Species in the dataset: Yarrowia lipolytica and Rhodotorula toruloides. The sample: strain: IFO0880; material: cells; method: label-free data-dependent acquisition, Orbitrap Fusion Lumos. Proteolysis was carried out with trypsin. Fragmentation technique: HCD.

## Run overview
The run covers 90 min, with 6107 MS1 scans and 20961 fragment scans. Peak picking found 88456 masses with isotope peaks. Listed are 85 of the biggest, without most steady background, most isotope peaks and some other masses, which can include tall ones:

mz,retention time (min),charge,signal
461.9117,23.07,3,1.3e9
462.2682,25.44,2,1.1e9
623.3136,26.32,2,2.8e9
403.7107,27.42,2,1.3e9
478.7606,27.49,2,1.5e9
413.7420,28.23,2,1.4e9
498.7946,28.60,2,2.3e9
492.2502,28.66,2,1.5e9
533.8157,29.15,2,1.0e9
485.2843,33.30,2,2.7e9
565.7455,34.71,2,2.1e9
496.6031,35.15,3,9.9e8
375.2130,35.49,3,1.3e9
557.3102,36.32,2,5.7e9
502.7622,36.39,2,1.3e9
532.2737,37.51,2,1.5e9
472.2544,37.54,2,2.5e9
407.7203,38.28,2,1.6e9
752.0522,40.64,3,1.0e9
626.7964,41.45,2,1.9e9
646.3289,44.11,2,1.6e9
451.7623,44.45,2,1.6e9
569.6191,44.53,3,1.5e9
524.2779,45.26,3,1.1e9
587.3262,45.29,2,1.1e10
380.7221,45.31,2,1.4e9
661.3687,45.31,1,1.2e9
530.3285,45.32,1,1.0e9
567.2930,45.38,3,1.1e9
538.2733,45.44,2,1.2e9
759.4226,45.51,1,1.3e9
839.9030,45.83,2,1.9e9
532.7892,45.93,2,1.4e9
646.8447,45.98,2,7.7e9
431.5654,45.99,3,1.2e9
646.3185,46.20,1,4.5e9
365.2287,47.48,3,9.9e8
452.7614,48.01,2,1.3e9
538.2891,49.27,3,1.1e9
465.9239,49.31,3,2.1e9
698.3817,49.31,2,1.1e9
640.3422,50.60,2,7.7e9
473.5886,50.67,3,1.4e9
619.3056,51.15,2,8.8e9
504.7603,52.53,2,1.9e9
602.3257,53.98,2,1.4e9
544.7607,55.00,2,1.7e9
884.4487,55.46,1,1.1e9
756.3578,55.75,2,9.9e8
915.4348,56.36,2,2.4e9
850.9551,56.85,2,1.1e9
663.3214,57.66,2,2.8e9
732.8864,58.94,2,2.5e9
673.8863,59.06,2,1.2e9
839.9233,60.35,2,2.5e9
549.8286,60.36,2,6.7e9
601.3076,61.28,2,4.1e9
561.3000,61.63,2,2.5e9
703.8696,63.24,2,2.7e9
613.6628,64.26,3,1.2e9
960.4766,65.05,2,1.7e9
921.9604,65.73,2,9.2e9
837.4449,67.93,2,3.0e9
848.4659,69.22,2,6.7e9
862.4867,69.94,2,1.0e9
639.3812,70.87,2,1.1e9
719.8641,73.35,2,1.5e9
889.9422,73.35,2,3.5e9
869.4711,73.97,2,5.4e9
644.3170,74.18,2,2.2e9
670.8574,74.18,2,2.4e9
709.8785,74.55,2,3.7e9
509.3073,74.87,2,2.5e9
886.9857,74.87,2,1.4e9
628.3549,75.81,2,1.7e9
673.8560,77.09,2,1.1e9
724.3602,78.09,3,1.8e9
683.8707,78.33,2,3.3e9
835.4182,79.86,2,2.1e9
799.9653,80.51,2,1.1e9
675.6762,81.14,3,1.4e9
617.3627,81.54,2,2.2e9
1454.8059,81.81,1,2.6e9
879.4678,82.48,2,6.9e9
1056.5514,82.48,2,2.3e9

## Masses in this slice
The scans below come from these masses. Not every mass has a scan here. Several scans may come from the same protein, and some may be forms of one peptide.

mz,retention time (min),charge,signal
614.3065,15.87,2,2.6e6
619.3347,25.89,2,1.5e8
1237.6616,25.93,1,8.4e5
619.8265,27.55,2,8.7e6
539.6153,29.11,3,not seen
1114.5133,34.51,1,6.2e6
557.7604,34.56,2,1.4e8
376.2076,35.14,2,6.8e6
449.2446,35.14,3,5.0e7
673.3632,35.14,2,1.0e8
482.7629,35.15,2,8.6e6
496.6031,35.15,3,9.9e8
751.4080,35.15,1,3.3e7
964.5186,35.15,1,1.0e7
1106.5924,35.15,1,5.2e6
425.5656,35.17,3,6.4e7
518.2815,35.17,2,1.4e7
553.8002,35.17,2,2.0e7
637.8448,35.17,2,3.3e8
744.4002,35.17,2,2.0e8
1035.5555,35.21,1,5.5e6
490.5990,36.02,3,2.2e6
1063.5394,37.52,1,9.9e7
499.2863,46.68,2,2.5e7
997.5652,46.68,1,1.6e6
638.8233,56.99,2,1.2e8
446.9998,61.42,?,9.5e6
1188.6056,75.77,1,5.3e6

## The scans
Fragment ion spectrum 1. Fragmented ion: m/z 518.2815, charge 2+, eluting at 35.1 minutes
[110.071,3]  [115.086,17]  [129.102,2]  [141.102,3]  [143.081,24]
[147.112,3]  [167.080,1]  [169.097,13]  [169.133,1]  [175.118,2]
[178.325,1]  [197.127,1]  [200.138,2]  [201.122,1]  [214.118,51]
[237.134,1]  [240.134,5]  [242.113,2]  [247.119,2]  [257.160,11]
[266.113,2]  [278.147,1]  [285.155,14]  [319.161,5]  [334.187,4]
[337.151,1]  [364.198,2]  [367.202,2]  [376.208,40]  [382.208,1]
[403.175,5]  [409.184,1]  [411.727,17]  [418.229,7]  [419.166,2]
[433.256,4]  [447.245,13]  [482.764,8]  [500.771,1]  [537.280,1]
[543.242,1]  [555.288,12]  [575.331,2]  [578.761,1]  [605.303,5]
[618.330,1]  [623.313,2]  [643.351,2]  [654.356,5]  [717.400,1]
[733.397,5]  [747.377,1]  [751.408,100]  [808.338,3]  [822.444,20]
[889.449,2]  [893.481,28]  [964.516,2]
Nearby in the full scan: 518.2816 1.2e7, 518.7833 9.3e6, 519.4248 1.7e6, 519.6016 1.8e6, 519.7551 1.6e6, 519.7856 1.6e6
What each peak is: [(147.112, "y1+"), (319.161, "y3+"), (418.229, "y4+"), (555.288, "y5+"), (278.147, "y5++"), (654.356, "y6+"), (751.408, "y7+"), (376.208, "y7++"), (822.444, "y8+"), (411.727, "y8++"), (893.481, "y9+"), (447.245, "y9++"), (964.516, "y10+"), (482.764, "y10++"), (143.081, "b2+"), (214.118, "b3+"), (285.155, "b4+"), (382.208, "b5+"), (618.330, "b7+"), (717.400, "b8+"), (889.449, "b10+"), (129.102, "y1-H2O+"), (537.280, "y5-H2O+"), (733.397, "y7-H2O+"), (367.202, "y7-H2O++"), (364.198, "b5-H2O+"), (115.086, "a2+"), (257.160, "a4+"), (141.102, "int AP-CO"), (169.097, "int AP"), (169.133, "int PV-CO"), (197.127, "int PV"), (237.134, "int VH"), (240.134, "int AAP"), (334.187, "int PVH"), (409.184, "int HVGD"), (433.256, "int PVHV"), (605.303, "int PVHVGD"), (110.071, "Imm-H")]
First choice: AAAAPVHVGDK
ID confidence: 0.99
Also possible: none
Protein: BY PROTMAP: gi|647396479|emb|CDR38723.1| RHTO0S03e12574g1_1 [Rhodosporidium toruloides] (FGENESH: predicted gene_17.26, A0A0K3CRI7)

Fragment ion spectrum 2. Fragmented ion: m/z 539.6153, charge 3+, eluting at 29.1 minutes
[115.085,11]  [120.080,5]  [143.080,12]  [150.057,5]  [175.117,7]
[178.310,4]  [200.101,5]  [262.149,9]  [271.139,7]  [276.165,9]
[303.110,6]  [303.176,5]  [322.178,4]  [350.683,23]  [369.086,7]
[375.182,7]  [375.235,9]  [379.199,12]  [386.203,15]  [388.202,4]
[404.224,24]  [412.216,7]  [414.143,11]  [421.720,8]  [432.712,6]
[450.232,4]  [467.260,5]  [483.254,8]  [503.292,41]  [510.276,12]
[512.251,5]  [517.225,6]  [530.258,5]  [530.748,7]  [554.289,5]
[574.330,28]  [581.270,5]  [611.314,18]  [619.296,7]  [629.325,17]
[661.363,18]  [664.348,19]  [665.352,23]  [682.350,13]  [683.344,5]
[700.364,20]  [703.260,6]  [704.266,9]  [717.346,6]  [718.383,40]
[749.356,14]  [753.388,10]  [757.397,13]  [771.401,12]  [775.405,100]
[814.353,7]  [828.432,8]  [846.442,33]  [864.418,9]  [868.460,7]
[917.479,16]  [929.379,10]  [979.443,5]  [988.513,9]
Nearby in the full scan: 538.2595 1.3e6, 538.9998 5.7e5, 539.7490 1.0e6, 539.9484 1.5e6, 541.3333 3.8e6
What each peak is: [(175.117, "y1+"), (276.165, "y2+"), (404.224, "y3+"), (503.292, "y4+"), (574.330, "y5+"), (661.363, "y6+"), (718.383, "y7+"), (775.405, "y8+"), (388.202, "y8++"), (846.442, "y9+"), (917.479, "y10+"), (988.513, "y11+"), (143.080, "b2+"), (271.139, "b3+"), (530.258, "b6+"), (629.325, "b7+"), (700.364, "b8+"), (771.401, "b9+"), (322.178, "y6-H2O++"), (350.683, "y7-H2O++"), (757.397, "y8-H2O+"), (379.199, "y8-H2O++"), (828.432, "y9-H2O+"), (450.232, "y10-H2O++"), (512.251, "b6-H2O+"), (611.314, "b7-H2O+"), (682.350, "b8-H2O+"), (683.344, "b8-NH3+"), (753.388, "b9-H2O+"), (115.085, "a2+"), (200.101, "int AQ"), (386.203, "int SAVQ")]
First choice: AAQSATVAAAGGSAVQTR
ID confidence: 0.99
Also possible: none
Protein: BY PROTMAP: gi|647396479|emb|CDR38723.1| RHTO0S03e12574g1_1 [Rhodosporidium toruloides] (FGENESH: predicted gene_17.26, A0A0K3CRI7)

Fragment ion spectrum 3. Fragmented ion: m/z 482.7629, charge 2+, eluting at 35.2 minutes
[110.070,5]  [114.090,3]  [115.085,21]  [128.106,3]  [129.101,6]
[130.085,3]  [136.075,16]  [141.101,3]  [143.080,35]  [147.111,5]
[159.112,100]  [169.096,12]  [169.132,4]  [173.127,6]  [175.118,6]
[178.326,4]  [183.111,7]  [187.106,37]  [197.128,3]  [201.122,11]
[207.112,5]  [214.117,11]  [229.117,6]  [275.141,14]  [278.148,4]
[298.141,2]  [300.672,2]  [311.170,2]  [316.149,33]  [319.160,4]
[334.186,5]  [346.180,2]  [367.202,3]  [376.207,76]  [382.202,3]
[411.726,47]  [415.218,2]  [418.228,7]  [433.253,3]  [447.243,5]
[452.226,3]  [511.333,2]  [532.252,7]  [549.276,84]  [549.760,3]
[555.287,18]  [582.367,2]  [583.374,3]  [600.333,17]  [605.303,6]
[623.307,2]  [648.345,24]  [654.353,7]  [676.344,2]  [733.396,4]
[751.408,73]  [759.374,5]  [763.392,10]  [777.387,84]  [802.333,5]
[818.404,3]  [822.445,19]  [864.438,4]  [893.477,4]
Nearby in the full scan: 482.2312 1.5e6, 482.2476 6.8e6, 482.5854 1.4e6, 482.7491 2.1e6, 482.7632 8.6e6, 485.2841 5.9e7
Compared with scan 1, the neutral mass is about 71.04 Da lighter. The two peak together, so the shorter may have broken off the longer in the ion source. Shared peaks include that scan's y5++, y6+, y7+, y7++, y8+, y8++, y9+ and y9++. Moved by the same mass: scan 1's b5+ to 311.170 (b4+ here), b10+ to 818.404 (b9+ here).
What each peak is: [(147.111, "y1+"), (319.160, "y3+"), (418.228, "y4+"), (555.287, "y5+"), (278.148, "y5++"), (654.353, "y6+"), (751.408, "y7+"), (376.207, "y7++"), (822.445, "y8+"), (411.726, "y8++"), (893.477, "y9+"), (447.243, "y9++"), (143.080, "b2+"), (214.117, "b3+"), (311.170, "b4+"), (818.404, "b9+"), (129.101, "y1-H2O+"), (130.085, "y1-NH3+"), (733.396, "y7-H2O+"), (367.202, "y7-H2O++"), (115.085, "a2+"), (334.186, "int PVH"), (433.253, "int PVHV"), (605.303, "int PVHVGD"), (110.070, "Imm-H")]
First choice: AAAPVHVGDK
ID confidence: 0.99
Also possible: none
Protein: BY PROTMAP: gi|647396479|emb|CDR38723.1| RHTO0S03e12574g1_1 [Rhodosporidium toruloides] (FGENESH: predicted gene_17.26, A0A0K3CRI7)

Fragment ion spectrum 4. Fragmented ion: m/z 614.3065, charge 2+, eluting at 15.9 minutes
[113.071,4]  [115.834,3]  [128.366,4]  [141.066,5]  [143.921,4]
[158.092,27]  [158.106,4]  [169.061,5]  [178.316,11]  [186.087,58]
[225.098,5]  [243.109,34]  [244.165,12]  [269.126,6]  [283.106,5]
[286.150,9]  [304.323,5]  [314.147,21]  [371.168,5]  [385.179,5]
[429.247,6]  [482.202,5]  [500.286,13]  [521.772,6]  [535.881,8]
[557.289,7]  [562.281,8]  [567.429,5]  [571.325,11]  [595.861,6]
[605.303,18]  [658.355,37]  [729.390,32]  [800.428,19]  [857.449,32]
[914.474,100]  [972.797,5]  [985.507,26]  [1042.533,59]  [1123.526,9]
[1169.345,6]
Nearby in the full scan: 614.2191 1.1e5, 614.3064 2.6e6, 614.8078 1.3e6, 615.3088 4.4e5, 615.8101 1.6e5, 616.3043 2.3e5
What each peak is: [(244.165, "y2+"), (429.247, "y5+"), (500.286, "y6+"), (571.325, "y7+"), (658.355, "y8+"), (729.390, "y9+"), (800.428, "y10+"), (857.449, "y11+"), (914.474, "y12+"), (985.507, "y13+"), (1042.533, "y14+"), (521.772, "y14++"), (557.289, "y15++"), (186.087, "b2+"), (243.109, "b3+"), (314.147, "b4+"), (371.168, "b5+"), (169.061, "b2-NH3+"), (225.098, "b3-H2O+"), (482.202, "b7-NH3+"), (158.092, "a2+"), (286.150, "a4+"), (605.303, "p-H2O++")]
First choice: NAGAGGAASAAGGAPK
ID confidence: 0.99
Also possible: none
Protein: BY PROTMAP: gi|647396479|emb|CDR38723.1| RHTO0S03e12574g1_1 [Rhodosporidium toruloides] (FGENESH: predicted gene_17.26, A0A0K3CRI7)

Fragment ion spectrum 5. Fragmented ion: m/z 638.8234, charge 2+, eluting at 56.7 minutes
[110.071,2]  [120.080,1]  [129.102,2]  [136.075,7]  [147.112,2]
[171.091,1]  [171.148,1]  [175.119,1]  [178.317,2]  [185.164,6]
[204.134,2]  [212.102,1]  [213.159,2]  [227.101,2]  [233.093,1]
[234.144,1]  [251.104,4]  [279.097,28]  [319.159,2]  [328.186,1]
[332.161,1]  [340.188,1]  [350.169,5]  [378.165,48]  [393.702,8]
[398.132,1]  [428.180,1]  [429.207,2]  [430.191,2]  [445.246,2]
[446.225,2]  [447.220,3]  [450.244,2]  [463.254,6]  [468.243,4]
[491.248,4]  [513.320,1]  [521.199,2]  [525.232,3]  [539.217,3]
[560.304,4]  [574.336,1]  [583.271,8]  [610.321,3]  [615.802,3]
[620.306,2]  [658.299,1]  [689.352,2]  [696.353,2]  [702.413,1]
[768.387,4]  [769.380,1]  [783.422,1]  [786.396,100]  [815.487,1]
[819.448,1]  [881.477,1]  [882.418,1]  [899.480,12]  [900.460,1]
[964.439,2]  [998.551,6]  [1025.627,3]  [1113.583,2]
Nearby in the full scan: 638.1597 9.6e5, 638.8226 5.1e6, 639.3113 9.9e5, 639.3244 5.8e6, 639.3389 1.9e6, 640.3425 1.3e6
What each peak is: [(147.112, "y1+"), (204.134, "y2+"), (319.159, "y3+"), (447.220, "y4+"), (560.304, "y5+"), (689.352, "y6+"), (786.396, "y7+"), (393.702, "y7++"), (899.480, "y8+"), (450.244, "y8++"), (998.551, "y9+"), (1113.583, "y10+"), (279.097, "b2+"), (378.165, "b3+"), (491.248, "b4+"), (129.102, "y1-H2O+"), (429.207, "y4-H2O+"), (430.191, "y4-NH3+"), (768.387, "y7-H2O+"), (769.380, "y7-NH3+"), (881.477, "y8-H2O+"), (251.104, "a2+"), (350.169, "a3+"), (463.254, "a4+"), (185.164, "int VI-CO"), (213.159, "int VI"), (227.101, "int PE"), (328.186, "int DVI"), (340.188, "int IPE"), (468.243, "int PEIQ"), (583.271, "int PEIQD"), (136.075, "Imm-Y")]
First choice: YDVIPEIQDGK
ID confidence: 0.99
Also possible: none
Protein: BY PROTMAP: gi|342321539|gb|EGU13472.1| GTP binding protein 4 [Rhodotorula glutinis ATCC 204091] (FGENESH: predicted gene_8.279, A0A0K3CHX8)

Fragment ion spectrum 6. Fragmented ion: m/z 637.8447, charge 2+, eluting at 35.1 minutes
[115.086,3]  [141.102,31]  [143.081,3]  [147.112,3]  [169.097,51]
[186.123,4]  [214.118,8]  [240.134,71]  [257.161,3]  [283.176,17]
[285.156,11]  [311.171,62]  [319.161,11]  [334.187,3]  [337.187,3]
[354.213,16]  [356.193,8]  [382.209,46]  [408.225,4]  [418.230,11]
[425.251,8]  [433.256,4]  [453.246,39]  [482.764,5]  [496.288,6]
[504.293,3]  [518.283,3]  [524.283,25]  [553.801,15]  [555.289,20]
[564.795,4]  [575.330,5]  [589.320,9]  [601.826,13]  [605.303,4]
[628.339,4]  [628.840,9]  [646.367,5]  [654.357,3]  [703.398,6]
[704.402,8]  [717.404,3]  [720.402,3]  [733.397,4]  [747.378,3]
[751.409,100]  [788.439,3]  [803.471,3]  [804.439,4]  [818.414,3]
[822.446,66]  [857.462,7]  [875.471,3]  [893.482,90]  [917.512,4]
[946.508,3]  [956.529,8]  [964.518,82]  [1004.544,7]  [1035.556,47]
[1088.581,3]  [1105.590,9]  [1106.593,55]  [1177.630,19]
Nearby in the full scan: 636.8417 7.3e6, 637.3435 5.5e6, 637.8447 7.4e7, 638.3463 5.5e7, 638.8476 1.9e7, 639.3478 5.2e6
Compared with scan 1, this peptide measures about 239.13 Da heavier. The two peak together, so the shorter may have broken off the longer in the ion source. Shared peaks include that scan's y4+, y5+, y6+, y7+, y8+, y9+, y10+ and y10++. Shifted by that mass: scan 1's b2+ to 382.209 (b5+ here), b3+ to 453.246 (b6+ here), b4+ to 524.283 (b7+ here), b7+ to 857.462 (b10+ here), b8+ to 956.529 (b11+ here).
What each peak is: [(147.112, "y1+"), (319.161, "y3+"), (418.230, "y4+"), (555.289, "y5+"), (654.357, "y6+"), (751.409, "y7+"), (822.446, "y8+"), (893.482, "y9+"), (964.518, "y10+"), (482.764, "y10++"), (1035.556, "y11+"), (518.283, "y11++"), (1106.593, "y12+"), (553.801, "y12++"), (1177.630, "y13+"), (589.320, "y13++"), (169.097, "b2+"), (240.134, "b3+"), (311.171, "b4+"), (382.209, "b5+"), (453.246, "b6+"), (524.283, "b7+"), (720.402, "b9+"), (857.462, "b10+"), (956.529, "b11+"), (564.795, "b13++"), (733.397, "y7-H2O+"), (804.439, "y8-H2O+"), (875.471, "y9-H2O+"), (946.508, "y10-H2O+"), (1088.581, "y12-H2O+"), (141.102, "a2+"), (283.176, "a4+"), (354.213, "a5+"), (425.251, "a6+"), (496.288, "a7+"), (628.840, "p-H2O++"), (115.086, "int AA-CO"), (143.081, "int AA"), (214.118, "int AAA"), (285.156, "int AAAA"), (334.187, "int PVH"), (433.256, "int PVHV"), (605.303, "int PVHVGD")]
First choice: PAAAAAAPVHVGDK
ID confidence: 0.99
Also possible: none
Protein: BY PROTMAP: gi|647396479|emb|CDR38723.1| RHTO0S03e12574g1_1 [Rhodosporidium toruloides] (FGENESH: predicted gene_17.26, A0A0K3CRI7)

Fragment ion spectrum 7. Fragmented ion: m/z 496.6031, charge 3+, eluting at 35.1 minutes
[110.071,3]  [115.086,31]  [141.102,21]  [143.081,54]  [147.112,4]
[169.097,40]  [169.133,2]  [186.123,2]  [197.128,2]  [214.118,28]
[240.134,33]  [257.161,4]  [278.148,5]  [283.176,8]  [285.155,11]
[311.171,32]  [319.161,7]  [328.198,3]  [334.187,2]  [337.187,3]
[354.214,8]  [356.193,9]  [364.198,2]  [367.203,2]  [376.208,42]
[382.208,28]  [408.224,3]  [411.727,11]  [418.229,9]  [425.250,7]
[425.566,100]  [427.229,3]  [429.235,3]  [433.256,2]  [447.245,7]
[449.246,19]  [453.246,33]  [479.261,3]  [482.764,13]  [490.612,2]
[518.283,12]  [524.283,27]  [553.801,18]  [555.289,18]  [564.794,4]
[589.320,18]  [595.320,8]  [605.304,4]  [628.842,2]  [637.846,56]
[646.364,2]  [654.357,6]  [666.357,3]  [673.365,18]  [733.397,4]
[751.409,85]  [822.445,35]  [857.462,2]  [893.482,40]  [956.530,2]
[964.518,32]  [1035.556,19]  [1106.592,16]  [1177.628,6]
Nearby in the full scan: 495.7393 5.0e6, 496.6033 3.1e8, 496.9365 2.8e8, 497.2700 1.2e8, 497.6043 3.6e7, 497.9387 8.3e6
Relative to scan 6, this peptide measures about 213.11 Da heavier. The two peak together, so the shorter may have broken off the longer in the ion source. Shared peaks include scan 6's y10+, y10++, y11+, y11++, y12+, y12++, y13+ and y13++. Moved by the same mass: that scan's b2+ to 382.208 (b5+ here), b3+ to 453.246 (b6+ here), b4+ to 524.283 (b7+ here), b5+ to 595.320 (b8+ here), b6+ to 666.357 (b9+ here).
What each peak is: [(147.112, "y1+"), (319.161, "y3+"), (418.229, "y4+"), (555.289, "y5+"), (278.148, "y5++"), (654.357, "y6+"), (751.409, "y7+"), (376.208, "y7++"), (822.445, "y8+"), (411.727, "y8++"), (893.482, "y9+"), (447.245, "y9++"), (964.518, "y10+"), (482.764, "y10++"), (1035.556, "y11+"), (518.283, "y11++"), (1106.592, "y12+"), (553.801, "y12++"), (1177.628, "y13+"), (589.320, "y13++"), (637.846, "y14++"), (425.566, "y14+++"), (673.365, "y15++"), (449.246, "y15+++"), (143.081, "b2+"), (214.118, "b3+"), (311.171, "b4+"), (382.208, "b5+"), (453.246, "b6+"), (524.283, "b7+"), (595.320, "b8+"), (666.357, "b9+"), (733.397, "y7-H2O+"), (367.203, "y7-H2O++"), (628.842, "y14-H2O++"), (364.198, "b5-H2O+"), (115.086, "a2+"), (186.123, "a3+"), (283.176, "a4+"), (354.214, "a5+"), (425.250, "a6+"), (141.102, "int AP-CO"), (169.097, "int AP"), (169.133, "int PV-CO"), (197.128, "int PV"), (240.134, "int AAP"), (285.155, "int AAAA"), (334.187, "int PVH"), (433.256, "int PVHV"), (605.304, "int PVHVGD"), (110.071, "Imm-H")]
First choice: AAAPAAAAAAPVHVGDK
ID confidence: 0.99
Also possible: none
Protein: BY PROTMAP: gi|647396479|emb|CDR38723.1| RHTO0S03e12574g1_1 [Rhodosporidium toruloides] (FGENESH: predicted gene_17.26, A0A0K3CRI7)

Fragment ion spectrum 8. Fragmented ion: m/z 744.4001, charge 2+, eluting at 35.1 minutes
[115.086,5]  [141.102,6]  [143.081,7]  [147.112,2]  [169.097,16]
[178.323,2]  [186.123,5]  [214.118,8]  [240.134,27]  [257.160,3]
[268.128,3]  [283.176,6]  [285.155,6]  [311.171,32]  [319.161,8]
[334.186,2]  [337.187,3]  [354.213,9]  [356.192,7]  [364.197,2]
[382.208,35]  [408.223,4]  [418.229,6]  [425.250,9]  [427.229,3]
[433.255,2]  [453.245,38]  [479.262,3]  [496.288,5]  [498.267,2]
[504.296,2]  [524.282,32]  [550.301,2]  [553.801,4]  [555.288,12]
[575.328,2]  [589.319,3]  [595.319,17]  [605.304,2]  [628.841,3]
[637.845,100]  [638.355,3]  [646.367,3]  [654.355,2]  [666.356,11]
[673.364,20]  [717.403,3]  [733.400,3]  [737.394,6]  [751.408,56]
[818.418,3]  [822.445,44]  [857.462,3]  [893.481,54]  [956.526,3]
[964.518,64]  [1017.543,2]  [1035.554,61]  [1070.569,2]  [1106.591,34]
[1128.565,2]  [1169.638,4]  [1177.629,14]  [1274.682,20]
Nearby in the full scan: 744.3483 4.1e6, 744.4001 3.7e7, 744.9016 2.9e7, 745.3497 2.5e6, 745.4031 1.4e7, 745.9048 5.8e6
Same neutral mass as scan 7, at another charge and at about the same time. The peaks in common include scan 7's y10+, y11+, y12+, y12++, y13+, y13++, y14++ and y15++.
What each peak is: [(147.112, "y1+"), (319.161, "y3+"), (418.229, "y4+"), (555.288, "y5+"), (654.355, "y6+"), (751.408, "y7+"), (822.445, "y8+"), (893.481, "y9+"), (964.518, "y10+"), (1035.554, "y11+"), (1106.591, "y12+"), (553.801, "y12++"), (1177.629, "y13+"), (589.319, "y13++"), (1274.682, "y14+"), (637.845, "y14++"), (673.364, "y15++"), (143.081, "b2+"), (214.118, "b3+"), (311.171, "b4+"), (382.208, "b5+"), (453.245, "b6+"), (524.282, "b7+"), (595.319, "b8+"), (666.356, "b9+"), (737.394, "b10+"), (1070.569, "b13+"), (1169.638, "b14+"), (733.400, "y7-H2O+"), (1017.543, "y11-H2O+"), (628.841, "y14-H2O++"), (364.197, "b5-H2O+"), (115.086, "a2+"), (186.123, "a3+"), (283.176, "a4+"), (354.213, "a5+"), (425.250, "a6+"), (496.288, "a7+"), (141.102, "int AP-CO"), (169.097, "int AP"), (240.134, "int AAP"), (285.155, "int AAAA"), (334.186, "int PVH"), (433.255, "int PVHV"), (605.304, "int PVHVGD")]
First choice: AAAPAAAAAAPVHVGDK
ID confidence: 0.99
Also possible: none
Protein: BY PROTMAP: gi|647396479|emb|CDR38723.1| RHTO0S03e12574g1_1 [Rhodosporidium toruloides] (FGENESH: predicted gene_17.26, A0A0K3CRI7)

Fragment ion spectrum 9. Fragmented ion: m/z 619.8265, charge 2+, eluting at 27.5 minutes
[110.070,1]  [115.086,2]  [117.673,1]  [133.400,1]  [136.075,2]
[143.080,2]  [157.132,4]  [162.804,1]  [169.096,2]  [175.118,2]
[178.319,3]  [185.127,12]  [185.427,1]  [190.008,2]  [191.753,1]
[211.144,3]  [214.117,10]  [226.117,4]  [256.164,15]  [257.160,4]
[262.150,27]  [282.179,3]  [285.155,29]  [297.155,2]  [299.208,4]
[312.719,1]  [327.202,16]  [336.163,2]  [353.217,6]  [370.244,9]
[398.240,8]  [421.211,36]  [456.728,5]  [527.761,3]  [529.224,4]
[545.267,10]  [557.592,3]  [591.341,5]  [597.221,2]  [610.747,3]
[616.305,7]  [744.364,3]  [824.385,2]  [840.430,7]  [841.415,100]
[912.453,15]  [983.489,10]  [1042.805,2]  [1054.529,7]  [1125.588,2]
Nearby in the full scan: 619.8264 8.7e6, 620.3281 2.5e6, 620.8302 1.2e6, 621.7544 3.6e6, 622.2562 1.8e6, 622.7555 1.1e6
What each peak is: [(175.118, "y1+"), (262.150, "y2+"), (545.267, "y5+"), (616.305, "y6+"), (744.364, "y7+"), (841.415, "y8+"), (421.211, "y8++"), (912.453, "y9+"), (456.728, "y9++"), (983.489, "y10+"), (1054.529, "y11+"), (527.761, "y11++"), (185.127, "b2+"), (256.164, "b3+"), (327.202, "b4+"), (398.240, "b5+"), (824.385, "y8-NH3+"), (157.132, "a2+"), (299.208, "a4+"), (370.244, "a5+"), (115.086, "int AA-CO"), (143.080, "int AA"), (169.096, "int AP"), (214.117, "int AAA"), (226.117, "int PQ"), (285.155, "int AAAA"), (297.155, "int APQ")]
First choice: IAAAAPQAPAN(+0.98)SR
ID confidence: 0.98
Also possible: none
Protein: BY PROTMAP: gi|647396479|emb|CDR38723.1| RHTO0S03e12574g1_1 [Rhodosporidium toruloides] (FGENESH: predicted gene_17.26, A0A0K3CRI7)

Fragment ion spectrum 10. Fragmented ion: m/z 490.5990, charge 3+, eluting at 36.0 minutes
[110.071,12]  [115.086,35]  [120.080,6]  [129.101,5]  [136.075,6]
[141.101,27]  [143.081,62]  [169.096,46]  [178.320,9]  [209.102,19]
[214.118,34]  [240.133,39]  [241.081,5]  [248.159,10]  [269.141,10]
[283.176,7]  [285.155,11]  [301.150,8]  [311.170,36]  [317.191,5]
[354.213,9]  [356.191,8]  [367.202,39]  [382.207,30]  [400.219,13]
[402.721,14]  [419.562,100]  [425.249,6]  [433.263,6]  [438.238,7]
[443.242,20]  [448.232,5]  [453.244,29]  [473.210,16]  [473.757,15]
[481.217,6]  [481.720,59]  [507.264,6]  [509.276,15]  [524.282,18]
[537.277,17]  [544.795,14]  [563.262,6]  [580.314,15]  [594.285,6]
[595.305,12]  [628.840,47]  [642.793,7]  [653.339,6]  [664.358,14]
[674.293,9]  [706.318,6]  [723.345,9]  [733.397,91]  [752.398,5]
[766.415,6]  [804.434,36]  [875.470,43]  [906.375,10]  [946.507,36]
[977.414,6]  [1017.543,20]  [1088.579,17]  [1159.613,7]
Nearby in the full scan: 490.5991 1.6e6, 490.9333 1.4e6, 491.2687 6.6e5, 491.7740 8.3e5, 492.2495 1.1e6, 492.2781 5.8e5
Against scan 8, this peptide measures about 18.01 Da lighter. Recurring here: that scan's b2+, b3+, b4+, b5+, b6+ and b7+. Shifted by that mass: scan 8's y3+ to 301.150, y4+ to 400.219, y5+ to 537.277, y7+ to 733.397, y8+ to 804.434.
What each peak is: [(301.150, "y3+"), (400.219, "y4+"), (537.277, "y5+"), (269.141, "y5++"), (733.397, "y7+"), (367.202, "y7++"), (804.434, "y8+"), (402.721, "y8++"), (875.470, "y9+"), (438.238, "y9++"), (946.507, "y10+"), (473.757, "y10++"), (1017.543, "y11+"), (509.276, "y11++"), (1088.579, "y12+"), (544.795, "y12++"), (1159.613, "y13+"), (580.314, "y13++"), (628.840, "y14++"), (419.562, "y14+++"), (664.358, "y15++"), (443.242, "y15+++"), (143.081, "b2+"), (214.118, "b3+"), (311.170, "b4+"), (382.207, "b5+"), (453.244, "b6+"), (524.282, "b7+"), (129.101, "y1-H2O+"), (653.339, "b16-H2O++"), (115.086, "a2+"), (283.176, "a4+"), (354.213, "a5+"), (425.249, "a6+"), (141.101, "int AP-CO"), (169.096, "int AP"), (240.133, "int AAP"), (285.155, "int AAAA"), (110.071, "Imm-H")]
First choice: AAAPAAAAAAPVHVGD(-18.01)K
ID confidence: 0.85
Also possible: none
Protein: BY PROTMAP: gi|647396479|emb|CDR38723.1| RHTO0S03e12574g1_1 [Rhodosporidium toruloides] (FGENESH: predicted gene_17.26, A0A0K3CRI7)

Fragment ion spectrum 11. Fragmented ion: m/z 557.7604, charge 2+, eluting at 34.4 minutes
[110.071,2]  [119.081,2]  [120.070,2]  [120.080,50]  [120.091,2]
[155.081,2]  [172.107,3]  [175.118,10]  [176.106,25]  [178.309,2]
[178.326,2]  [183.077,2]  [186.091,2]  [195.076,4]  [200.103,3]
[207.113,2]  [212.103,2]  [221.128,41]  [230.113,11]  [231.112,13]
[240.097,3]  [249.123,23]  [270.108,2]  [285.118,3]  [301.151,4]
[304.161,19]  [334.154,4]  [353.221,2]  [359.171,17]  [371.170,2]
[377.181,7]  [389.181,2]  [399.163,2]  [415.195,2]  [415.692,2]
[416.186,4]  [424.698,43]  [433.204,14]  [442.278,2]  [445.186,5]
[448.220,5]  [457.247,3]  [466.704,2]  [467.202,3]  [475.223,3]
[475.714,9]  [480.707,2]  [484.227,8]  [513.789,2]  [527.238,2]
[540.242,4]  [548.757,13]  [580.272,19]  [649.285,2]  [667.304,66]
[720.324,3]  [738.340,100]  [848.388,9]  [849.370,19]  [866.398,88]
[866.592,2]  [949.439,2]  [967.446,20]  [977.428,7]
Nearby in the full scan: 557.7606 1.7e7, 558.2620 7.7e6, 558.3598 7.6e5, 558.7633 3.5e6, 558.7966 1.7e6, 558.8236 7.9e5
What each peak is: [(175.118, "y1+"), (304.161, "y2+"), (433.204, "y3+"), (580.272, "y4+"), (667.304, "y5+"), (334.154, "y5++"), (738.340, "y6+"), (866.398, "y7+"), (967.446, "y8+"), (484.227, "y8++"), (249.123, "b2+"), (377.181, "b3+"), (448.220, "b4+"), (415.195, "y3-H2O+"), (720.324, "y6-H2O+"), (848.388, "y7-H2O+"), (849.370, "y7-NH3+"), (424.698, "y7-H2O++"), (949.439, "y8-H2O+"), (475.223, "y8-H2O++"), (475.714, "y8-NH3++"), (231.112, "b2-H2O+"), (359.171, "b3-H2O+"), (221.128, "a2+"), (548.757, "p-H2O++"), (172.107, "int QA-CO"), (200.103, "int QA"), (212.103, "int TQ-H2O"), (230.113, "int TQ"), (301.151, "int TQA"), (120.080, "Imm-F")]
First choice: FTQASFEER
ID confidence: 0.99
Also possible: none
Protein: BY PROTMAP: gi|342321539|gb|EGU13472.1| GTP binding protein 4 [Rhodotorula glutinis ATCC 204091] (FGENESH: predicted gene_8.279, A0A0K3CHX8)

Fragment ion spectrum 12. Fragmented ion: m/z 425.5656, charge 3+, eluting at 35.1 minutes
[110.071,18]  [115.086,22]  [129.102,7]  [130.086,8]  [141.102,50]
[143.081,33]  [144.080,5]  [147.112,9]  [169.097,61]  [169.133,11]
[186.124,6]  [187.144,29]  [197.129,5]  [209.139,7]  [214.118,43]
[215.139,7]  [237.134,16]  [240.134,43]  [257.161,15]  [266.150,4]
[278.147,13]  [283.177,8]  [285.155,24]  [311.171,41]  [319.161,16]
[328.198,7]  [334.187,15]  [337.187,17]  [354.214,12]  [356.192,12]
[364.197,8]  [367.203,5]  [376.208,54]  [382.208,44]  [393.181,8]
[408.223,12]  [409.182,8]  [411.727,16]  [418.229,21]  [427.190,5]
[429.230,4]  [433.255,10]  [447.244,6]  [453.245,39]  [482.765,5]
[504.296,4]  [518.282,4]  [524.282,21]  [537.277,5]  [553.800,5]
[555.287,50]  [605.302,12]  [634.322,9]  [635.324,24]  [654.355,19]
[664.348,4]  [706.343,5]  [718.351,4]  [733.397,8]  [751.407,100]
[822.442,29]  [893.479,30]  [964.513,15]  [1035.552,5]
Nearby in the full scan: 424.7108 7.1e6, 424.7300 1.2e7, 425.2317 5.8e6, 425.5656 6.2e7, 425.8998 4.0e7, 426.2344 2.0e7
The same neutral mass as scan 6, in a different charge state and at about the same time. Recurring here: scan 6's y7+, y8+, y9+, y10+, y10++, y11+, y11++ and y12++.
What each peak is: [(147.112, "y1+"), (319.161, "y3+"), (418.229, "y4+"), (555.287, "y5+"), (278.147, "y5++"), (654.355, "y6+"), (751.407, "y7+"), (376.208, "y7++"), (822.442, "y8+"), (411.727, "y8++"), (893.479, "y9+"), (447.244, "y9++"), (964.513, "y10+"), (482.765, "y10++"), (1035.552, "y11+"), (518.282, "y11++"), (553.800, "y12++"), (169.097, "b2+"), (240.134, "b3+"), (311.171, "b4+"), (382.208, "b5+"), (453.245, "b6+"), (524.282, "b7+"), (429.230, "b10++"), (129.102, "y1-H2O+"), (130.086, "y1-NH3+"), (537.277, "y5-H2O+"), (733.397, "y7-H2O+"), (367.203, "y7-H2O++"), (364.197, "b5-H2O+"), (141.102, "a2+"), (283.177, "a4+"), (354.214, "a5+"), (115.086, "int AA-CO"), (143.081, "int AA"), (169.133, "int PV-CO"), (197.129, "int PV"), (209.139, "int VH-CO"), (214.118, "int AAA"), (237.134, "int VH"), (285.155, "int AAAA"), (334.187, "int PVH"), (409.182, "int HVGD"), (433.255, "int PVHV"), (605.302, "int PVHVGD"), (110.071, "Imm-H")]
First choice: PAAAAAAPVHVGDK
ID confidence: 0.99
Also possible: none
Protein: BY PROTMAP: gi|647396479|emb|CDR38723.1| RHTO0S03e12574g1_1 [Rhodosporidium toruloides] (FGENESH: predicted gene_17.26, A0A0K3CRI7)

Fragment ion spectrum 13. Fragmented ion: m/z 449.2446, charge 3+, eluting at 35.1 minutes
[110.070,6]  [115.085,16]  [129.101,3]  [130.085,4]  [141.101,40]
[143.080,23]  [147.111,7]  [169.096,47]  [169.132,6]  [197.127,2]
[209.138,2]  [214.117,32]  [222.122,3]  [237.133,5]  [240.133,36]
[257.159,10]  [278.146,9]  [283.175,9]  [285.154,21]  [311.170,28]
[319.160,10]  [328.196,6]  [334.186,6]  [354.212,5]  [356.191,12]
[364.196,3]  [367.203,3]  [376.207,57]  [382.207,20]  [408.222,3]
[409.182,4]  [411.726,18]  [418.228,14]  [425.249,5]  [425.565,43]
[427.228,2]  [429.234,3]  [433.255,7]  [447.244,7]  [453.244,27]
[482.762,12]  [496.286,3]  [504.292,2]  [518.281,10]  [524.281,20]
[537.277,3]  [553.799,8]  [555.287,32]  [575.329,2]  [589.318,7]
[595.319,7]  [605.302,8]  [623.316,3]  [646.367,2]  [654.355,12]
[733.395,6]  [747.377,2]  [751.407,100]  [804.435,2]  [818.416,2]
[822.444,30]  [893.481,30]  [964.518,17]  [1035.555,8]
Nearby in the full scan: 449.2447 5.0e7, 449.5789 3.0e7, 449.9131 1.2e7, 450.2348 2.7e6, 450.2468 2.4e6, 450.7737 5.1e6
Against scan 12, the neutral mass is about 71.04 Da heavier. Shared peaks include scan 12's y8++, y9+, y9++, y10+, y10++, y11+, y11++ and y12++. Moved by the same mass: that scan's b2+ to 240.133 (b3+ here), b3+ to 311.170 (b4+ here), b4+ to 382.207 (b5+ here), b5+ to 453.244 (b6+ here), b6+ to 524.281 (b7+ here).
What each peak is: [(147.111, "y1+"), (319.160, "y3+"), (418.228, "y4+"), (555.287, "y5+"), (278.146, "y5++"), (654.355, "y6+"), (751.407, "y7+"), (376.207, "y7++"), (822.444, "y8+"), (411.726, "y8++"), (893.481, "y9+"), (447.244, "y9++"), (964.518, "y10+"), (482.762, "y10++"), (1035.555, "y11+"), (518.281, "y11++"), (553.799, "y12++"), (589.318, "y13++"), (425.565, "y14+++"), (169.096, "b2+"), (240.133, "b3+"), (311.170, "b4+"), (382.207, "b5+"), (453.244, "b6+"), (524.281, "b7+"), (595.319, "b8+"), (129.101, "y1-H2O+"), (130.085, "y1-NH3+"), (537.277, "y5-H2O+"), (733.395, "y7-H2O+"), (367.203, "y7-H2O++"), (804.435, "y8-H2O+"), (222.122, "b3-H2O+"), (364.196, "b5-H2O+"), (141.101, "a2+"), (283.175, "a4+"), (354.212, "a5+"), (425.249, "a6+"), (496.286, "a7+"), (115.085, "int AA-CO"), (143.080, "int AA"), (169.132, "int PV-CO"), (197.127, "int PV"), (209.138, "int VH-CO"), (214.117, "int AAA"), (237.133, "int VH"), (285.154, "int AAAA"), (334.186, "int PVH"), (409.182, "int HVGD"), (433.255, "int PVHV"), (605.302, "int PVHVGD"), (110.070, "Imm-H")]
First choice: APAAAAAAPVHVGDK
ID confidence: 0.99
Also possible: none
Protein: BY PROTMAP: gi|647396479|emb|CDR38723.1| RHTO0S03e12574g1_1 [Rhodosporidium toruloides] (FGENESH: predicted gene_17.26, A0A0K3CRI7)

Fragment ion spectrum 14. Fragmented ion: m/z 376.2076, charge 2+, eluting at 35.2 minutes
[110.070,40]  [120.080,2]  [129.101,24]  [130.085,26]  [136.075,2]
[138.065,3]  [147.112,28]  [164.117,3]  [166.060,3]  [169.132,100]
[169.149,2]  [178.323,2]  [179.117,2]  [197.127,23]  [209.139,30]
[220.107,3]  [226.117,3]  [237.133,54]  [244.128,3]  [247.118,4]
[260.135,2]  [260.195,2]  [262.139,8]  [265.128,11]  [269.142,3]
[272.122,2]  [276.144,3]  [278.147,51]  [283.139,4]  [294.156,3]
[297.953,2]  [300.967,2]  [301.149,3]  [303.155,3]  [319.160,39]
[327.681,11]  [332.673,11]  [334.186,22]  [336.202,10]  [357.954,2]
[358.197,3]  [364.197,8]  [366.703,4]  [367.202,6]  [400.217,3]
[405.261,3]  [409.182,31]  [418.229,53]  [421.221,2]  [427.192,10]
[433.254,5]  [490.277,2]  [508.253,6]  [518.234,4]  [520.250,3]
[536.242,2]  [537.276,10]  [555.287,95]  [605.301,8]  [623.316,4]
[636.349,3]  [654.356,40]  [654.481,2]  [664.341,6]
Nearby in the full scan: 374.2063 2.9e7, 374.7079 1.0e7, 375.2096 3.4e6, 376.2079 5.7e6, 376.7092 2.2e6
Against scan 3, this peptide measures about 213.11 Da lighter. The two peak together, so the shorter may have broken off the longer in the ion source. Recurring here: that scan's y1+, y3+, y4+, y5+, y5++ and y6+. Shifted by that mass: that scan's b9+ to 605.301 (b6+ here).
What each peak is: [(147.112, "y1+"), (262.139, "y2+"), (319.160, "y3+"), (418.229, "y4+"), (555.287, "y5+"), (278.147, "y5++"), (654.356, "y6+"), (327.681, "y6++"), (197.127, "b2+"), (334.186, "b3+"), (433.254, "b4+"), (490.277, "b5+"), (605.301, "b6+"), (303.155, "b6++"), (129.101, "y1-H2O+"), (130.085, "y1-NH3+"), (244.128, "y2-H2O+"), (301.149, "y3-H2O+"), (400.217, "y4-H2O+"), (537.276, "y5-H2O+"), (269.142, "y5-H2O++"), (636.349, "y6-H2O+"), (179.117, "b2-H2O+"), (169.132, "a2+"), (405.261, "a4+"), (367.202, "p-H2O++"), (209.139, "int VH-CO"), (237.133, "int VH"), (272.122, "int VGD"), (294.156, "int HVG"), (336.202, "int VHV"), (409.182, "int HVGD"), (110.070, "Imm-H")]
First choice: PVHVGDK
ID confidence: 0.99
Also possible: none
Protein: BY PROTMAP: gi|647396479|emb|CDR38723.1| RHTO0S03e12574g1_1 [Rhodosporidium toruloides] (FGENESH: predicted gene_17.26, A0A0K3CRI7)

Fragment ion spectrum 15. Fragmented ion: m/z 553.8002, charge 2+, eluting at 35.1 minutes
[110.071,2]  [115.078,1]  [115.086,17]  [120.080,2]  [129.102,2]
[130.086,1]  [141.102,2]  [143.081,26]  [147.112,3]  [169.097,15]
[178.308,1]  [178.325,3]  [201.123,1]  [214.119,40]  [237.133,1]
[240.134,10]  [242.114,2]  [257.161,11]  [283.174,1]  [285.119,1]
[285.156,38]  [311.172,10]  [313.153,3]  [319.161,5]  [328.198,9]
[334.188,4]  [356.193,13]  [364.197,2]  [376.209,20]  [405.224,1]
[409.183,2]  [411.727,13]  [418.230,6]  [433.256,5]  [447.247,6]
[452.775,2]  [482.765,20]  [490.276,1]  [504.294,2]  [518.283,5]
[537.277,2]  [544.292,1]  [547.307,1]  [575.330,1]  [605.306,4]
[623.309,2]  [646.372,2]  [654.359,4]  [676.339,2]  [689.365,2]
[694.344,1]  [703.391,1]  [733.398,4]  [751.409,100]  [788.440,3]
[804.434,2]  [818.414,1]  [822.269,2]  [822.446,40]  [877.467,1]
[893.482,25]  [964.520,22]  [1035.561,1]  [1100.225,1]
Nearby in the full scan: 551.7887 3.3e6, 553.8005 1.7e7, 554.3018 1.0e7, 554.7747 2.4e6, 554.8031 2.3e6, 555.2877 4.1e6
Compared with scan 1, the neutral mass is about 71.04 Da heavier. The two peak together, so the shorter may have broken off the longer in the ion source. Shared peaks include that scan's y7+, y7++, y8+, y8++, y9+, y9++, y10+ and y10++. Moved by the same mass: scan 1's b8+ to 788.440 (b9+ here).
What each peak is: [(147.112, "y1+"), (319.161, "y3+"), (418.230, "y4+"), (654.359, "y6+"), (751.409, "y7+"), (376.209, "y7++"), (822.446, "y8+"), (411.727, "y8++"), (893.482, "y9+"), (447.247, "y9++"), (964.520, "y10+"), (482.765, "y10++"), (1035.561, "y11+"), (518.283, "y11++"), (143.081, "b2+"), (214.119, "b3+"), (285.156, "b4+"), (356.193, "b5+"), (788.440, "b9+"), (129.102, "y1-H2O+"), (130.086, "y1-NH3+"), (537.277, "y5-H2O+"), (733.398, "y7-H2O+"), (804.434, "y8-H2O+"), (115.086, "a2+"), (257.161, "a4+"), (328.198, "a5+"), (141.102, "int AP-CO"), (169.097, "int AP"), (237.133, "int VH"), (240.134, "int AAP"), (311.172, "int AAAP"), (334.188, "int PVH"), (405.224, "int APVH"), (409.183, "int HVGD"), (433.256, "int PVHV"), (490.276, "int PVHVG"), (605.306, "int PVHVGD"), (110.071, "Imm-H")]
First choice: AAAAAPVHVGDK
ID confidence: 0.99
Also possible: none
Protein: BY PROTMAP: gi|647396479|emb|CDR38723.1| RHTO0S03e12574g1_1 [Rhodosporidium toruloides] (FGENESH: predicted gene_17.26, A0A0K3CRI7)

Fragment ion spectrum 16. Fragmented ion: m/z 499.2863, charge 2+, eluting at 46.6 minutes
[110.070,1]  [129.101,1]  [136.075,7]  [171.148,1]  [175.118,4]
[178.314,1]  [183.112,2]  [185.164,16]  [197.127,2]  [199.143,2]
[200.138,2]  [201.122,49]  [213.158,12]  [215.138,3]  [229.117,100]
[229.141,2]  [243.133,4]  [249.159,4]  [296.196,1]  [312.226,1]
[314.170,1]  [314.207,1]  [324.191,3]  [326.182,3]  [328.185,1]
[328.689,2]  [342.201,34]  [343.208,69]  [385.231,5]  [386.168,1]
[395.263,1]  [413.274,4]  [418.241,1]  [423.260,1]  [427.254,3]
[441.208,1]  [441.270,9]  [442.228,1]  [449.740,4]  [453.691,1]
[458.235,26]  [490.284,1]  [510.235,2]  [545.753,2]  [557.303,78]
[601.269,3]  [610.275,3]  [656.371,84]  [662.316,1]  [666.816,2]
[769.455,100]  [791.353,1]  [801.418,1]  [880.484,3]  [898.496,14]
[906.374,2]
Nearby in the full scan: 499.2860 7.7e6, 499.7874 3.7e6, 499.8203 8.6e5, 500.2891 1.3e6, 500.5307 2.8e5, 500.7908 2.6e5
What each peak is: [(175.118, "y1+"), (343.208, "y3+"), (458.235, "y4+"), (557.303, "y5+"), (656.371, "y6+"), (328.689, "y6++"), (769.455, "y7+"), (385.231, "y7++"), (898.496, "y8+"), (229.117, "b2+"), (342.201, "b3+"), (441.270, "b4+"), (326.182, "y3-NH3+"), (441.208, "y4-NH3+"), (880.484, "y8-H2O+"), (324.191, "b3-H2O+"), (423.260, "b4-H2O+"), (201.122, "a2+"), (314.207, "a3+"), (413.274, "a4+"), (490.284, "p-H2O++"), (171.148, "int VV-CO"), (185.164, "int IV-CO"), (199.143, "int VV"), (213.158, "int IV"), (215.138, "int EI-CO"), (243.133, "int EI"), (312.226, "int IVV"), (314.170, "int VVD"), (427.254, "int IVVD")]
First choice: VEIVVDPAR
ID confidence: 0.99
Also possible: none
Protein: BY PROTMAP: gi|647396479|emb|CDR38723.1| RHTO0S03e12574g1_1 [Rhodosporidium toruloides] (FGENESH: predicted gene_17.26, A0A0K3CRI7)

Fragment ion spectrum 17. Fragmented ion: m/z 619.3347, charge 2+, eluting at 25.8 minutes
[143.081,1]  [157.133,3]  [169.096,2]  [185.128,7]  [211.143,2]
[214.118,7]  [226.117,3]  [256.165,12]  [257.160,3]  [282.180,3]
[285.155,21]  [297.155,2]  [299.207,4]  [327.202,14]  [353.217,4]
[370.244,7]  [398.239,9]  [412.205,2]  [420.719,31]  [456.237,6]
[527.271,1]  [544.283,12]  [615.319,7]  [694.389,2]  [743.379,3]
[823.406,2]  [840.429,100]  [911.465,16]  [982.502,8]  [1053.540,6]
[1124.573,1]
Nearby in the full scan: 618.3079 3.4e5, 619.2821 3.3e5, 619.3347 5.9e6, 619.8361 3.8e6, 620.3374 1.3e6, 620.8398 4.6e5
Against scan 9, the neutral mass is about 0.98 Da lighter. Recurring here: scan 9's b2+, b3+, b4+ and b5+. Shifted by that mass, divided by the ion's charge: that scan's y5+ to 544.283, y6+ to 615.319, y7+ to 743.379, y8+ to 840.429, y8++ to 420.719.
What each peak is: [(544.283, "y5+"), (615.319, "y6+"), (743.379, "y7+"), (840.429, "y8+"), (420.719, "y8++"), (911.465, "y9+"), (456.237, "y9++"), (982.502, "y10+"), (1053.540, "y11+"), (527.271, "y11++"), (1124.573, "y12+"), (185.128, "b2+"), (256.165, "b3+"), (327.202, "b4+"), (398.239, "b5+"), (694.389, "b8+"), (823.406, "y8-NH3+"), (412.205, "y8-NH3++"), (157.133, "a2+"), (299.207, "a4+"), (370.244, "a5+"), (143.081, "int AA"), (169.096, "int AP"), (214.118, "int AAA"), (226.117, "int PQ"), (285.155, "int AAAA"), (297.155, "int APQ")]
First choice: IAAAAPQAPANSR
ID confidence: 0.99
Also possible: none
Protein: BY PROTMAP: gi|647396479|emb|CDR38723.1| RHTO0S03e12574g1_1 [Rhodosporidium toruloides] (FGENESH: predicted gene_17.26, A0A0K3CRI7)

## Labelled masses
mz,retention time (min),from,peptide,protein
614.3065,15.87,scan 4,NAGAGGAASAAGGAPK,BY PROTMAP: gi|647396479|emb|CDR38723.1| RHTO0S03e12574g1_1 [Rhodosporidium toruloides] (A0A0K3CRI7)
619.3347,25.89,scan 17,IAAAAPQAPANSR,BY PROTMAP: gi|647396479|emb|CDR38723.1| RHTO0S03e12574g1_1 [Rhodosporidium toruloides] (A0A0K3CRI7)
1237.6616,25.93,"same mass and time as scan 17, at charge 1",IAAAAPQAPANSR,BY PROTMAP: gi|647396479|emb|CDR38723.1| RHTO0S03e12574g1_1 [Rhodosporidium toruloides] (A0A0K3CRI7)
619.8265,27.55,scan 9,IAAAAPQAPAN(+0.98)SR,BY PROTMAP: gi|647396479|emb|CDR38723.1| RHTO0S03e12574g1_1 [Rhodosporidium toruloides] (A0A0K3CRI7)
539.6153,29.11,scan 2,AAQSATVAAAGGSAVQTR,BY PROTMAP: gi|647396479|emb|CDR38723.1| RHTO0S03e12574g1_1 [Rhodosporidium toruloides] (A0A0K3CRI7)
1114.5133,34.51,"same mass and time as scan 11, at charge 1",FTQASFEER,BY PROTMAP: gi|342321539|gb|EGU13472.1| GTP binding protein 4 [Rhodotorula glutinis ATCC 204091] (A0A0K3CHX8)
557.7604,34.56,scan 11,FTQASFEER,BY PROTMAP: gi|342321539|gb|EGU13472.1| GTP binding protein 4 [Rhodotorula glutinis ATCC 204091] (A0A0K3CHX8)
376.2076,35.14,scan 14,PVHVGDK,BY PROTMAP: gi|647396479|emb|CDR38723.1| RHTO0S03e12574g1_1 [Rhodosporidium toruloides] (A0A0K3CRI7)
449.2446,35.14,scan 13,APAAAAAAPVHVGDK,BY PROTMAP: gi|647396479|emb|CDR38723.1| RHTO0S03e12574g1_1 [Rhodosporidium toruloides] (A0A0K3CRI7)
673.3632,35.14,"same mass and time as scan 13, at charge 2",APAAAAAAPVHVGDK,BY PROTMAP: gi|647396479|emb|CDR38723.1| RHTO0S03e12574g1_1 [Rhodosporidium toruloides] (A0A0K3CRI7)
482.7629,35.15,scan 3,AAAPVHVGDK,BY PROTMAP: gi|647396479|emb|CDR38723.1| RHTO0S03e12574g1_1 [Rhodosporidium toruloides] (A0A0K3CRI7)
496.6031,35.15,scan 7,AAAPAAAAAAPVHVGDK,BY PROTMAP: gi|647396479|emb|CDR38723.1| RHTO0S03e12574g1_1 [Rhodosporidium toruloides] (A0A0K3CRI7)
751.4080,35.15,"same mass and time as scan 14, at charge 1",PVHVGDK,BY PROTMAP: gi|647396479|emb|CDR38723.1| RHTO0S03e12574g1_1 [Rhodosporidium toruloides] (A0A0K3CRI7)
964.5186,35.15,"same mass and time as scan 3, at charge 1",AAAPVHVGDK,BY PROTMAP: gi|647396479|emb|CDR38723.1| RHTO0S03e12574g1_1 [Rhodosporidium toruloides] (A0A0K3CRI7)
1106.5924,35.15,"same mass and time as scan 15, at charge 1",AAAAAPVHVGDK,BY PROTMAP: gi|647396479|emb|CDR38723.1| RHTO0S03e12574g1_1 [Rhodosporidium toruloides] (A0A0K3CRI7)
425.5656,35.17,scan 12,PAAAAAAPVHVGDK,BY PROTMAP: gi|647396479|emb|CDR38723.1| RHTO0S03e12574g1_1 [Rhodosporidium toruloides] (A0A0K3CRI7)
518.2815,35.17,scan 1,AAAAPVHVGDK,BY PROTMAP: gi|647396479|emb|CDR38723.1| RHTO0S03e12574g1_1 [Rhodosporidium toruloides] (A0A0K3CRI7)
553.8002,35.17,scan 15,AAAAAPVHVGDK,BY PROTMAP: gi|647396479|emb|CDR38723.1| RHTO0S03e12574g1_1 [Rhodosporidium toruloides] (A0A0K3CRI7)
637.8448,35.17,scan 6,PAAAAAAPVHVGDK,BY PROTMAP: gi|647396479|emb|CDR38723.1| RHTO0S03e12574g1_1 [Rhodosporidium toruloides] (A0A0K3CRI7)
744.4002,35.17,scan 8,AAAPAAAAAAPVHVGDK,BY PROTMAP: gi|647396479|emb|CDR38723.1| RHTO0S03e12574g1_1 [Rhodosporidium toruloides] (A0A0K3CRI7)
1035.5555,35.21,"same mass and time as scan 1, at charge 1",AAAAPVHVGDK,BY PROTMAP: gi|647396479|emb|CDR38723.1| RHTO0S03e12574g1_1 [Rhodosporidium toruloides] (A0A0K3CRI7)
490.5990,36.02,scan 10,AAAPAAAAAAPVHVGD(-18.01)K,BY PROTMAP: gi|647396479|emb|CDR38723.1| RHTO0S03e12574g1_1 [Rhodosporidium toruloides] (A0A0K3CRI7)
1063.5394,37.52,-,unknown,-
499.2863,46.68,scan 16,VEIVVDPAR,BY PROTMAP: gi|647396479|emb|CDR38723.1| RHTO0S03e12574g1_1 [Rhodosporidium toruloides] (A0A0K3CRI7)
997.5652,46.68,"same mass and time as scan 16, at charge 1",VEIVVDPAR,BY PROTMAP: gi|647396479|emb|CDR38723.1| RHTO0S03e12574g1_1 [Rhodosporidium toruloides] (A0A0K3CRI7)
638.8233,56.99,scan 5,YDVIPEIQDGK,BY PROTMAP: gi|342321539|gb|EGU13472.1| GTP binding protein 4 [Rhodotorula glutinis ATCC 204091] (A0A0K3CHX8)
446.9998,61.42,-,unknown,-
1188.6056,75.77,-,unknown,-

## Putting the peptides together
- Scans 1, 2, 3, 4, 6, 7, 8, 9, 10, 12, 13, 14, 15, 16 and 17: 11 peptides of BY PROTMAP: gi|647396479|emb|CDR38723.1| RHTO0S03e12574g1_1 [Rhodosporidium toruloides] (FGENESH: predicted gene_17.26, A0A0K3CRI7). These scans cover residues 30-62, 135-143 and 154-184 of its 240 residues.
- Scans 5 and 11: 2 peptides of BY PROTMAP: gi|342321539|gb|EGU13472.1| GTP binding protein 4 [Rhodotorula glutinis ATCC 204091] (FGENESH: predicted gene_8.279, A0A0K3CHX8). These scans cover residues 53-61 and 429-439 of its 1007 residues.